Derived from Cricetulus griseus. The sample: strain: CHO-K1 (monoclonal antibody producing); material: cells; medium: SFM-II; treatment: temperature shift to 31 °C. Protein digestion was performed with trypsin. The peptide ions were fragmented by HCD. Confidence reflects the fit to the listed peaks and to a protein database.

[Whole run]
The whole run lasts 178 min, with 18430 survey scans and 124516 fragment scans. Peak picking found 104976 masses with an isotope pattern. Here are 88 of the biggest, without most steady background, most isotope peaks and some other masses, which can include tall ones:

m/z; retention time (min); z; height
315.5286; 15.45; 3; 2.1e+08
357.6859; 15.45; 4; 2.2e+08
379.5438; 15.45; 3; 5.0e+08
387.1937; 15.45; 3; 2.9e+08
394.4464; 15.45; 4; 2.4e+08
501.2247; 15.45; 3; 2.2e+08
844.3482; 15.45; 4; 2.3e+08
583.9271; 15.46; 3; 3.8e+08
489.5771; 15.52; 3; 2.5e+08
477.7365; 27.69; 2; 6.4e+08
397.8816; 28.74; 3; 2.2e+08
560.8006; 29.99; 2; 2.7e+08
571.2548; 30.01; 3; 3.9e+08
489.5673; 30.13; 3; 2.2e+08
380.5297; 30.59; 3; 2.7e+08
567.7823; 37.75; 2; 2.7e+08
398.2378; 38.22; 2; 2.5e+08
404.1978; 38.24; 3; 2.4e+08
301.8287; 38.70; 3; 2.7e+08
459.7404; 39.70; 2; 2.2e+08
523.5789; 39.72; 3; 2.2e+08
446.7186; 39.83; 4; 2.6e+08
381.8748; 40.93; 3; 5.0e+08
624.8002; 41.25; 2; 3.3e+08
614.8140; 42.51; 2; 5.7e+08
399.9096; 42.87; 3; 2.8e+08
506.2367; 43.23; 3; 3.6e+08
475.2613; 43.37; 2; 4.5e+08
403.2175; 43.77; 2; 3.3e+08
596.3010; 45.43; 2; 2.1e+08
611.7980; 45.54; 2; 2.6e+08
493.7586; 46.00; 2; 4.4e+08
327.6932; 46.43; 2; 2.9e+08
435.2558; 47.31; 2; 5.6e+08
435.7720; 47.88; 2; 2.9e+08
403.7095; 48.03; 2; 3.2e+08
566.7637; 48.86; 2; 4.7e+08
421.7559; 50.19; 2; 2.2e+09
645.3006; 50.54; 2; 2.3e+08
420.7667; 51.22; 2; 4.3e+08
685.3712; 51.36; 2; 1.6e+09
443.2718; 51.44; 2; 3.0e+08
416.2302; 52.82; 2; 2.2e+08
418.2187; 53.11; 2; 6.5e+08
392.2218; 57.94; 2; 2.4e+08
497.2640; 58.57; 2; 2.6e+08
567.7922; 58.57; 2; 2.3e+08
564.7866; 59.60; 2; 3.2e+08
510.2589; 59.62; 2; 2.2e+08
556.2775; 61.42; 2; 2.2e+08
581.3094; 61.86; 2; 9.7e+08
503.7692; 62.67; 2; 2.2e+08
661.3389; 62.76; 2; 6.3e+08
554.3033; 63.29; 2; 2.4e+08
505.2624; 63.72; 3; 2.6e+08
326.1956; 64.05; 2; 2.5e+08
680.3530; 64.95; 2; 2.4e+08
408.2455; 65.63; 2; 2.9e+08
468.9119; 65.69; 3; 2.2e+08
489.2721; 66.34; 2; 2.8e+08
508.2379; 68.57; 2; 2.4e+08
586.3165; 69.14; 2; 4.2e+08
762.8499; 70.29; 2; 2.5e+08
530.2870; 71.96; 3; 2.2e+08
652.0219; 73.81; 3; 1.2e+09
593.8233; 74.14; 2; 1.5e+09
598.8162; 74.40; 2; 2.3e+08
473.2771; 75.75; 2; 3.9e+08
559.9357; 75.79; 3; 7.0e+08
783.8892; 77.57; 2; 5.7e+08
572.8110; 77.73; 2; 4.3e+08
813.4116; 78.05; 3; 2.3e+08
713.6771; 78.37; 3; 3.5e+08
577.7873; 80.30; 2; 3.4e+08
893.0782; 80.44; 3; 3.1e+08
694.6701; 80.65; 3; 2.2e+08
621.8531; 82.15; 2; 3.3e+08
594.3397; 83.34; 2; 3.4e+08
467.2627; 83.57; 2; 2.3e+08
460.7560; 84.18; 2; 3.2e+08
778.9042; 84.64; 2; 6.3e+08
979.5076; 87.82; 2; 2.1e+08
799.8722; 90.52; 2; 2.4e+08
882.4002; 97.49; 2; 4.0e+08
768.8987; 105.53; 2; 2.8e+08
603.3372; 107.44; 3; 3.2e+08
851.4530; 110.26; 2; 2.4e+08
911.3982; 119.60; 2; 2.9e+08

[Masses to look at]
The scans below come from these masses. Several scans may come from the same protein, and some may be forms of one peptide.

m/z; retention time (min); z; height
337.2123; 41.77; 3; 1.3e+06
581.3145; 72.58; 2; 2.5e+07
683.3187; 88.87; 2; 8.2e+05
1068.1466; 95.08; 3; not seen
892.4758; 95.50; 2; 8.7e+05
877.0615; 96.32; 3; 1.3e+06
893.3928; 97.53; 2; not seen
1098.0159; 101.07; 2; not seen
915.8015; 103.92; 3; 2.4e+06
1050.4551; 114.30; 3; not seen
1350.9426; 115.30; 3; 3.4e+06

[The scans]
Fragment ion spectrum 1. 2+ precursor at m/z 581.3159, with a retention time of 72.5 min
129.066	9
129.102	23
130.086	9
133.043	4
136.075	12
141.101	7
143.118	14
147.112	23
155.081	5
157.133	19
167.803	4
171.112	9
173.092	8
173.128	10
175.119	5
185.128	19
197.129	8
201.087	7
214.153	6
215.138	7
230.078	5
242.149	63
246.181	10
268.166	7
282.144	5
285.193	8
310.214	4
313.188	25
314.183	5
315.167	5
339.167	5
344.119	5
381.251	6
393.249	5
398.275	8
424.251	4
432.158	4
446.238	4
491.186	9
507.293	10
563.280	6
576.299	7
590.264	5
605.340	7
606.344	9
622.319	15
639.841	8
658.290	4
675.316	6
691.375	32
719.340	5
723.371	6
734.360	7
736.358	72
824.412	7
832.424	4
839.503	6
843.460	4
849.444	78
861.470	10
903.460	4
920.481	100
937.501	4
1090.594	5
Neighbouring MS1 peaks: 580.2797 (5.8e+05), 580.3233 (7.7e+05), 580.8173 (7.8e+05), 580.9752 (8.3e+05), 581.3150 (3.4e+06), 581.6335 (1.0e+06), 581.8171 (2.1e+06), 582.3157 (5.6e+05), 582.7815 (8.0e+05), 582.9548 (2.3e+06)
Fragment ions: {"b2": 129.066, "y1-H2O": 129.102, "y1-NH3": 130.086, "internal-GI-CO": 143.118, "y1": 147.112, "internal-IA-CO": 157.133, "internal-GI": 171.112, "internal-IA": 185.128, "a3": 214.153, "internal-ND": 230.078, "b3": 242.149, "y2": 246.181, "a4": 285.193, "b4": 313.188, "internal-NDN": 344.119, "y3": 393.249, "internal-NDNF": 491.186, "y4": 507.293, "y5": 622.319, "y6-NH3": 719.340, "y6": 736.358, "y7-NH3": 832.424, "y7": 849.444, "y8-NH3": 903.460, "y8": 920.481, "y10": 1090.594}
Proposed sequence: AGIALNDNFVK
Certainty: secure, 99%

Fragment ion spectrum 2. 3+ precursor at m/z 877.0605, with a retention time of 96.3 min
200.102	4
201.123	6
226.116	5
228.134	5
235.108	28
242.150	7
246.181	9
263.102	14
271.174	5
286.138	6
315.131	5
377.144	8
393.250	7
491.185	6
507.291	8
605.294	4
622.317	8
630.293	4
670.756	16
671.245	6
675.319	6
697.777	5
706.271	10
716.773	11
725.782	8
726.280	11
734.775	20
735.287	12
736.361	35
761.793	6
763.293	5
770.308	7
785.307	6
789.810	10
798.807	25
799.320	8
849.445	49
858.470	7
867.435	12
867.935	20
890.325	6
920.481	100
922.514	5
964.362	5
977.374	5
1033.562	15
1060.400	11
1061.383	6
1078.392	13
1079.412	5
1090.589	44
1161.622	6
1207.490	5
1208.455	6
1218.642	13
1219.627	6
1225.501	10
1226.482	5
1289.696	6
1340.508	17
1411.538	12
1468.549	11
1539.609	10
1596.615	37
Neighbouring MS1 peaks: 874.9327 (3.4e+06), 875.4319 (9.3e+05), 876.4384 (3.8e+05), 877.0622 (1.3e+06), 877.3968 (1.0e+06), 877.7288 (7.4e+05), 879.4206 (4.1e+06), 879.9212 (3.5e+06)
Relative to scan 1, this peptide measures about 1467.54 Da heavier. Shared peaks include that scan's y2, y3, y4, y5, y6, y7, y8 and y10. Moved by the same mass: scan 1's b2 to 1596.615 (b16 here).
Fragment ions: {"internal-AGA": 200.102, "internal-LN": 228.134, "a2": 235.108, "internal-AGI": 242.150, "y2": 246.181, "b2": 263.102, "internal-DAGA": 315.131, "b3": 377.144, "y3": 393.250, "internal-NDNF": 491.185, "y4": 507.291, "y5-NH3": 605.294, "y5": 622.317, "b12++": 670.756, "b13++": 706.271, "b14-H2O++": 725.782, "b14-H2O++ iso1": 726.280, "b14++": 734.775, "y6": 736.361, "b15-NH3++": 761.793, "b15++": 770.308, "b16-H2O++": 789.810, "b16++": 798.807, "y7": 849.445, "b8": 890.325, "y8": 920.481, "y9": 1033.562, "b10-H2O": 1060.400, "b10-NH3": 1061.383, "b10": 1078.392, "y10": 1090.589, "y11": 1161.622, "b11-NH3": 1208.455, "y12": 1218.642, "y13": 1289.696, "b12": 1340.508, "b13": 1411.538, "b14": 1468.549, "b15": 1539.609, "b16": 1596.615}
Proposed sequence: DFNSDSHSSTFDAGAGIALNDNFVK
Certainty: secure, 99%

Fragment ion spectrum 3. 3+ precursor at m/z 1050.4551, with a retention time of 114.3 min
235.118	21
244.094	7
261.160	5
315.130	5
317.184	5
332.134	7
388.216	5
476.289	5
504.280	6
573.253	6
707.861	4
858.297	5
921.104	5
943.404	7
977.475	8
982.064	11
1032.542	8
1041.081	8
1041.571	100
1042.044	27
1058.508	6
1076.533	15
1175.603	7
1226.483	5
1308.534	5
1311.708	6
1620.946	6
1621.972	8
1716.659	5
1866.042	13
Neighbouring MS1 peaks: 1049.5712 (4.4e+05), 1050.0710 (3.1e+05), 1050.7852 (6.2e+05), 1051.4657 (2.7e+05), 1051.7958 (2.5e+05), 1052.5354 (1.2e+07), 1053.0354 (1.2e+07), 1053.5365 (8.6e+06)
Fragment ions: {"y4": 317.184, "y5": 388.216, "a5": 476.289, "b5": 504.280, "b9": 977.475, "b10-H2O": 1058.508, "b10": 1076.533, "b11": 1175.603}
Proposed sequence: GILGYTEDQVVSC[Carbamidomethyl]DFNSDSHSSTFDAGAGI
Certainty: uncertain, 60%

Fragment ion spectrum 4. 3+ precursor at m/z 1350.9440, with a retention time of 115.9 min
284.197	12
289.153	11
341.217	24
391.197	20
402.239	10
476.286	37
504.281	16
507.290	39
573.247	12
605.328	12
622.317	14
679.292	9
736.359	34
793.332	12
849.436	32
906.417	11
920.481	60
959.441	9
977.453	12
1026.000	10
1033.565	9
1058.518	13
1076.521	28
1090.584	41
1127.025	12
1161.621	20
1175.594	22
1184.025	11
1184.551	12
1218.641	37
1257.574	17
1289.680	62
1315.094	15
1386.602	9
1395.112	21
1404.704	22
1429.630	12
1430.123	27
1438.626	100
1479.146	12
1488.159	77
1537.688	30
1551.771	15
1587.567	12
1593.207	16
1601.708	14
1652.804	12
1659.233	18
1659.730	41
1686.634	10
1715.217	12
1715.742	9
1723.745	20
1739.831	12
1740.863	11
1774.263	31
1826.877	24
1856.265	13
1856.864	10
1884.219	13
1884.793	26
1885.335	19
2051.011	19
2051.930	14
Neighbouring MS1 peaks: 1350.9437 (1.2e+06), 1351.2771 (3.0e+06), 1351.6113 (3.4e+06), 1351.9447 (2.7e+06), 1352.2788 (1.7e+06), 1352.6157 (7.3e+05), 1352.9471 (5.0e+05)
Against scan 2, this peptide measures about 1421.65 Da heavier. Shared peaks include that scan's y6, y7, y8, y9, y10, y11, y12 and y13.
Fragment ions: {"b3": 284.197, "b4": 341.217, "a5": 476.286, "b5": 504.281, "y4": 507.290, "b6": 605.328, "y5": 622.317, "y6": 736.359, "y7": 849.436, "y8": 920.481, "b9-H2O": 959.441, "b9": 977.453, "y20++": 1026.000, "y9": 1033.565, "b10-H2O": 1058.518, "b10": 1076.521, "y10": 1090.584, "y22++": 1127.025, "y11": 1161.621, "b11": 1175.594, "y23++": 1184.025, "y12": 1218.641, "y24++": 1257.574, "y13": 1289.680, "y25++": 1315.094, "y26-NH3++": 1386.602, "y26++": 1395.112, "y14": 1404.704, "y27-H2O++": 1429.630, "y27-NH3++": 1430.123, "y27++": 1438.626, "y28-H2O++": 1479.146, "y28++": 1488.159, "b14": 1537.688, "y15": 1551.771, "b31-NH3++": 1593.207, "b31++": 1601.708, "y16": 1652.804, "y31++": 1659.233, "y31++ iso1": 1659.730, "y32-NH3++": 1715.217, "y32++": 1723.745, "y17": 1739.831, "y33++": 1774.263, "y18": 1826.877, "y20": 2051.011}
Proposed sequence: GILGYTEDQVVSC[Carbamidomethyl]DFNSDSHSSTFDAGAGIALNDNFVK
Certainty: secure, 99%

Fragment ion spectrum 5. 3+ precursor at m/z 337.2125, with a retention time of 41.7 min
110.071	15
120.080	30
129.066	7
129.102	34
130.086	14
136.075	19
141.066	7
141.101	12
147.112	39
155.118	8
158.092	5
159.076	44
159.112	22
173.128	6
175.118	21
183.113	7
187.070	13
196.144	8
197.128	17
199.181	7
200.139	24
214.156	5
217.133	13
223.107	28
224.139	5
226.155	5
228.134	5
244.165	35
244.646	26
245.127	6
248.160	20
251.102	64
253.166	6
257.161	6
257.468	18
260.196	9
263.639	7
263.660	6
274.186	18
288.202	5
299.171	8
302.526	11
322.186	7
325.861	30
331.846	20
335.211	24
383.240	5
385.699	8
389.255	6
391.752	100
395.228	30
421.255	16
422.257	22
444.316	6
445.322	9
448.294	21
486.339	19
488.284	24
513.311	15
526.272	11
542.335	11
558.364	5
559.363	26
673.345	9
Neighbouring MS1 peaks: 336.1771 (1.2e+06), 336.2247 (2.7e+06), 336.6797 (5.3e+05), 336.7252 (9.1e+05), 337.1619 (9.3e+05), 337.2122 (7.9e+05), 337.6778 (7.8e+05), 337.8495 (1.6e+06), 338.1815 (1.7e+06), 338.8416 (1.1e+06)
Fragment ions: {"y1-NH3": 158.092, "y1": 175.118, "a2": 200.139, "b2": 228.134, "y4++": 257.161, "y2": 288.202, "y5++": 335.211, "y6-NH3++": 383.240, "y6++": 391.752, "y7++": 448.294, "y4": 513.311}
Proposed sequence: NILRPQLR
Certainty: secure, 99%

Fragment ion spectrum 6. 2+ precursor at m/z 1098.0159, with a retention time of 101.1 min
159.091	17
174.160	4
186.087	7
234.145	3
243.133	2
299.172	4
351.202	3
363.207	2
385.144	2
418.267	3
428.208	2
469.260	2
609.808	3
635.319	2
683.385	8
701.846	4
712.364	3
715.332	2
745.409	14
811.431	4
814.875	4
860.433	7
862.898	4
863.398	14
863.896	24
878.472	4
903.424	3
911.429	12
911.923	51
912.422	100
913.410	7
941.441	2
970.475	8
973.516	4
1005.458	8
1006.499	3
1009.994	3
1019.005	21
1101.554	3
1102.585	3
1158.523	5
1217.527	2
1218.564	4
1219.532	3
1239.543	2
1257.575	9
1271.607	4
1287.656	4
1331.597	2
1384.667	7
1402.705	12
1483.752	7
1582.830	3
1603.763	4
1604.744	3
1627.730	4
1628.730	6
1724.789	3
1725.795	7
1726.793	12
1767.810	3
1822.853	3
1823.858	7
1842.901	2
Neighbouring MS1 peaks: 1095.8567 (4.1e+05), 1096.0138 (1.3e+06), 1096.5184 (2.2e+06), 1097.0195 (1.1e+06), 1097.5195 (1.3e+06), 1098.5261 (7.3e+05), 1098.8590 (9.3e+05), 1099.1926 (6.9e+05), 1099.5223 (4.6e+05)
Fragment ions: {"W immonium": 159.091, "b2": 186.087, "y2": 234.145, "b3": 299.172, "y4": 418.267, "b4": 428.208, "y11-H2O++": 635.319, "y12++": 701.846, "y7": 745.409, "y8": 860.433, "y9": 973.516, "y11": 1287.656, "y12-H2O": 1384.667, "y12": 1402.705, "y14": 1603.763}
Proposed sequence: GQLEYSNDWQLDPTELASK at M+1
Certainty: favoured, 80%
Competing matches: GQLEYSN[Deamidated]DWQLDPTELASK (outside chance, 20%)
Either deamidation, or the instrument picked a heavier isotope.

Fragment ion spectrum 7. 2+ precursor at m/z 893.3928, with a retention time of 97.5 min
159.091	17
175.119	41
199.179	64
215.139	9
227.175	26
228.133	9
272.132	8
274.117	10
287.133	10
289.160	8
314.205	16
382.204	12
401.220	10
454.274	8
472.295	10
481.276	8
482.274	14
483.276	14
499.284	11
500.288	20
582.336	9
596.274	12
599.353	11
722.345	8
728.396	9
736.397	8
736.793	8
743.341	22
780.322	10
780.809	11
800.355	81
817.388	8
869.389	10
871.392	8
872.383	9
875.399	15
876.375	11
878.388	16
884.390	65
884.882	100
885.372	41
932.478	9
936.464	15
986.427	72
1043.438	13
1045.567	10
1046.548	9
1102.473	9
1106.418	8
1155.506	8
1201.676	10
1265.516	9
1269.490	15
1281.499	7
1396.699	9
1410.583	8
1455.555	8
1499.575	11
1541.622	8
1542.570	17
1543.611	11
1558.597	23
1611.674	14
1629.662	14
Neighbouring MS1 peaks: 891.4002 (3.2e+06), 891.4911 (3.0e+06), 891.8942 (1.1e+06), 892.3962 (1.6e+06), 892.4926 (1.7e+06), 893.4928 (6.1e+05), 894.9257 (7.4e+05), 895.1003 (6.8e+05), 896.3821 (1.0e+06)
Fragment ions: {"W immonium": 159.091, "y1": 175.119, "a2": 199.179, "b2": 227.175, "y2-NH3": 272.132, "internal-SW": 274.117, "y2": 289.160, "b3": 314.205, "b4-H2O": 482.274, "b4": 500.288, "y5": 596.274, "y11++": 736.793, "y6": 743.341, "y12++": 780.322, "b6": 800.355, "y7": 872.383, "prec-H2O++": 884.390, "prec-NH3++": 884.882, "y8": 986.427, "b8": 1043.438, "y9-NH3": 1106.418, "y10-NH3": 1269.490, "b11": 1410.583, "y11-NH3": 1455.555, "y12-H2O": 1541.622, "y12-NH3": 1542.570, "b13": 1611.674}
Proposed sequence: LISWYDNEFGYSNR with a sodium ion in place of a proton (+21.982 Da); the site is not settled
Certainty: probable, 90%

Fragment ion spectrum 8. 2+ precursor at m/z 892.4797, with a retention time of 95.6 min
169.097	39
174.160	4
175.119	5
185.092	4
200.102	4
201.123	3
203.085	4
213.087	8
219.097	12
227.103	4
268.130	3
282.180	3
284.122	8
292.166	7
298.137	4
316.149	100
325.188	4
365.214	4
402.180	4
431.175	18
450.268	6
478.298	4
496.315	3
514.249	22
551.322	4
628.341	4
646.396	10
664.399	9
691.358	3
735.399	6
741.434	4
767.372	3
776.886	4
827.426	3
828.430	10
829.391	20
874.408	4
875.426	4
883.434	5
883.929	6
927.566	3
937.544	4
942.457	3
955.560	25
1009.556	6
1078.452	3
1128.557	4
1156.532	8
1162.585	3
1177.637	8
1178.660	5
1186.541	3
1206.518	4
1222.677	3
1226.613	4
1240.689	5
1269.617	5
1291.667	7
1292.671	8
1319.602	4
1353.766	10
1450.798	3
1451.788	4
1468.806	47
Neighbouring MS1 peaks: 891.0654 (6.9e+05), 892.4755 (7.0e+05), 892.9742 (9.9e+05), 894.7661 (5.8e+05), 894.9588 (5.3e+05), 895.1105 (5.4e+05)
Fragment ions: {"internal-PA": 169.097, "internal-PS": 185.092, "internal-DP": 213.087, "y2": 219.097, "internal-APL": 282.180, "internal-DPA": 284.122, "b2": 292.166, "y3-H2O": 298.137, "y3": 316.149, "y4": 431.175, "internal-PAPLA": 450.268, "internal-PLATL": 496.315, "internal-PSTLD": 514.249, "b7": 741.434, "y8": 829.391, "a9": 927.566, "b9-H2O": 937.544, "b9": 955.560, "b12-H2O": 1222.677, "b12": 1240.689, "b13": 1353.766, "b14-H2O": 1450.798, "b14-NH3": 1451.788, "b14": 1468.806}
Proposed sequence: YKPAPLATLPSTLDPAE
Certainty: probable, 90%

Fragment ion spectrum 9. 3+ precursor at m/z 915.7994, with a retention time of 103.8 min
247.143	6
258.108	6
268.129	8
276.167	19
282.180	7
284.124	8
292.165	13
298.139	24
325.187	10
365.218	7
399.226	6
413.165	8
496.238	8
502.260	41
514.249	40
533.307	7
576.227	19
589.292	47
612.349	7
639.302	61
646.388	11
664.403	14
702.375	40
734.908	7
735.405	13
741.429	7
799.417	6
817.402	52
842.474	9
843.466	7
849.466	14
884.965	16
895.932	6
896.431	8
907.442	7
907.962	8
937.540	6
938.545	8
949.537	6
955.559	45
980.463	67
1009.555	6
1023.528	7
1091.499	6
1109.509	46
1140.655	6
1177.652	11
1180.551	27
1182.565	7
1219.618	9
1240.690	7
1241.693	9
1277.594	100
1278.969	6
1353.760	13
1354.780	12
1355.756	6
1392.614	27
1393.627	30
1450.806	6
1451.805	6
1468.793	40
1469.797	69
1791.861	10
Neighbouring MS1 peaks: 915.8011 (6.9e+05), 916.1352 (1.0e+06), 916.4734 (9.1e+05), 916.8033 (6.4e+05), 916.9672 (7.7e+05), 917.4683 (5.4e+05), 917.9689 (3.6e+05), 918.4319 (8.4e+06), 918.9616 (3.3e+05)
Compared with scan 8, the neutral mass is about 961.43 Da heavier. Shared peaks include that scan's b2, b7, b9, b12, b13 and b14. Shifted by that mass: scan 8's y2 to 1180.551 (y10 here), y3 to 1277.594 (y11 here), y4 to 1392.614 (y12 here).
Fragment ions: {"y2": 276.167, "internal-APL": 282.180, "internal-DPA": 284.124, "b2": 292.165, "internal-PAE": 298.139, "internal-DPAE": 413.165, "y4": 502.260, "internal-PSTLD": 514.249, "internal-PAEYD": 576.227, "y5": 589.292, "y11++": 639.302, "y6": 702.375, "b14++": 734.908, "b7": 741.429, "y7": 817.402, "b8": 842.474, "y16++": 895.932, "y16++ iso1": 896.431, "b9-H2O": 937.540, "b9": 955.559, "y8": 980.463, "y9-H2O": 1091.499, "y9": 1109.509, "y10": 1180.551, "b12": 1240.690, "b12 iso1": 1241.693, "y11": 1277.594, "b13": 1353.760, "y12": 1392.614, "y12 iso1": 1393.627, "b14": 1468.793, "b14 iso1": 1469.797}
Proposed sequence: YKPAPLATLPSTLDPAEYDLSPETR
Certainty: secure, 99%

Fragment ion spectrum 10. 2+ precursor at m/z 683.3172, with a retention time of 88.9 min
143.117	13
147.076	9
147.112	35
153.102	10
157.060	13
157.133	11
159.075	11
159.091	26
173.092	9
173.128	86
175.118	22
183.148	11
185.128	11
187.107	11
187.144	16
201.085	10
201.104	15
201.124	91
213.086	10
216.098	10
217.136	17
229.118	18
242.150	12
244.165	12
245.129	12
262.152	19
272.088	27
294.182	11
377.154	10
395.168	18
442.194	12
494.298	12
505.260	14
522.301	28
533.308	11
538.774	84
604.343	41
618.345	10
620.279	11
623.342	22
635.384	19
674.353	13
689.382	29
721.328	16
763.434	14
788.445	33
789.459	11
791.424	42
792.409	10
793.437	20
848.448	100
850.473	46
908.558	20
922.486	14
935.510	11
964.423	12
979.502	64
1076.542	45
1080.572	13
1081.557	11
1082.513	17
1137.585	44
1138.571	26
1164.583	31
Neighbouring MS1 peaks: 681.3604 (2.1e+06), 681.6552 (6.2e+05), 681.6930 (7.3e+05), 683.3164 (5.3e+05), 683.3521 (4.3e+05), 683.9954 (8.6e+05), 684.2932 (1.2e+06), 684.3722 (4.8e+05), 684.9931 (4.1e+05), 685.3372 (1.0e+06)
Fragment ions: {"a2": 147.076, "y1": 147.112, "b2-H2O": 157.060, "b3-H2O": 272.088, "y2": 294.182, "y4": 494.298, "y10++": 538.774, "y5": 623.342, "y7": 791.424, "y8": 848.448, "y9": 979.502, "y10": 1076.542}
Proposed sequence: SSDPMGPAESLFK
Certainty: secure, 99%

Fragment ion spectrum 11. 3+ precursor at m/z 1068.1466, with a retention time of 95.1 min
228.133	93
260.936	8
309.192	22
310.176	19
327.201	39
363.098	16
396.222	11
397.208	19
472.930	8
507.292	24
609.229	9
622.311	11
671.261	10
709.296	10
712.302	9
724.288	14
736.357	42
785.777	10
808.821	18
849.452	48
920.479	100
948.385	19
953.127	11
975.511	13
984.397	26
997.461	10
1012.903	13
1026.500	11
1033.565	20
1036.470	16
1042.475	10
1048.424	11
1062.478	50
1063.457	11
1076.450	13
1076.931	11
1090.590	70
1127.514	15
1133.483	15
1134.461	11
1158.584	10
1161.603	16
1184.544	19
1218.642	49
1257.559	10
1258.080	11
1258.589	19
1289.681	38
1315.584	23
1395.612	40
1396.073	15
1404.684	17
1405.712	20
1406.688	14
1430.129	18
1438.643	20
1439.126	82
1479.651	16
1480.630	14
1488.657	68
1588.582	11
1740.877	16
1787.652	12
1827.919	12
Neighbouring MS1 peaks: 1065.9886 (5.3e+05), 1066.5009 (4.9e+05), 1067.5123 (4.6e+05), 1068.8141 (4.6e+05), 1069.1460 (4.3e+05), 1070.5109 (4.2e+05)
Relative to scan 2, the neutral mass is about 573.26 Da heavier. Shared peaks include that scan's y5, y6, y7, y8, y9, y10, y12 and y13.
Fragment ions: {"b2": 228.133, "b3-H2O": 309.192, "b3-NH3": 310.176, "b3": 327.201, "internal-SC[Carbamidomethyl]D": 363.098, "b4-H2O": 396.222, "b4-NH3": 397.208, "y4": 507.292, "y5": 622.311, "y6": 736.357, "y7": 849.452, "y8": 920.479, "b17-H2O++": 948.385, "b18-NH3++": 984.397, "b19-NH3++": 1012.903, "y9": 1033.565, "b20-NH3++": 1048.424, "prec-NH3+++": 1062.478, "b21-H2O++": 1076.450, "b21-NH3++": 1076.931, "y10": 1090.590, "b22-NH3++": 1133.483, "b10-H2O": 1134.461, "y12": 1218.642, "y24++": 1257.559, "y13": 1289.681, "y14": 1404.684, "y27-NH3++": 1430.129, "y27++": 1438.643, "y28-NH3++": 1479.651}
Proposed sequence: QVVSC[Carbamidomethyl]DFNSDSHSSTFDAGAGIALNDNFVK
Certainty: probable, 90%

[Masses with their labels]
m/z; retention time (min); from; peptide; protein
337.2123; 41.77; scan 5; NILRPQLR; Exosome complex component 10 (A0A061IDI5)
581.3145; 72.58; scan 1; AGIALNDNFVK; GAPDH
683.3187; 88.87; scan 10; SSDPMGPAESLFK; Exosome complex component 10 (A0A061IDI5)
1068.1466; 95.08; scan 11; QVVSC[Carbamidomethyl]DFNSDSHSSTFDAGAGIALNDNFVK; GAPDH
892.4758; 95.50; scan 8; YKPAPLATLPSTLDPAE; Ndufb4
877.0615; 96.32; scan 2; DFNSDSHSSTFDAGAGIALNDNFVK; GAPDH
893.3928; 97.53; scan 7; LISWYDNEFGYSNR with a sodium ion in place of a proton (+21.982 Da); the site is not settled; GAPDH
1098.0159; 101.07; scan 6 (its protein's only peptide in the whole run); GQLEYSNDWQLDPTELASK at M+1 (uncertain); Kyat1 (rests on one peptide)
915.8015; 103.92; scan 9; YKPAPLATLPSTLDPAEYDLSPETR; Ndufb4
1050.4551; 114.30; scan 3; GILGYTEDQVVSC[Carbamidomethyl]DFNSDSHSSTFDAGAGI (uncertain); GAPDH, if the peptide is right
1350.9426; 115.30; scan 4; GILGYTEDQVVSC[Carbamidomethyl]DFNSDSHSSTFDAGAGIALNDNFVK; GAPDH

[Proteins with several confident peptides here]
- Scans 1, 2, 4, 7 and 11: 5 peptides of Glyceraldehyde-3-phosphate dehydrogenase (GAPDH, P17244). These scans cover residues 270-321 of its 333 residues. Scan 3 may belong here too.
- Scans 5 and 10: 2 peptides of Exosome complex component 10 (H671_2g6267, A0A061IDI5). These scans cover residues 179-186 and 1004-1016 of its 1165 residues.
- Scans 8 and 9: 2 peptides of NADH dehydrogenase [ubiquinone] 1 beta subcomplex subunit 4 (Ndufb4, G3HAI5). These scans cover residues 6-30 of its 129 residues.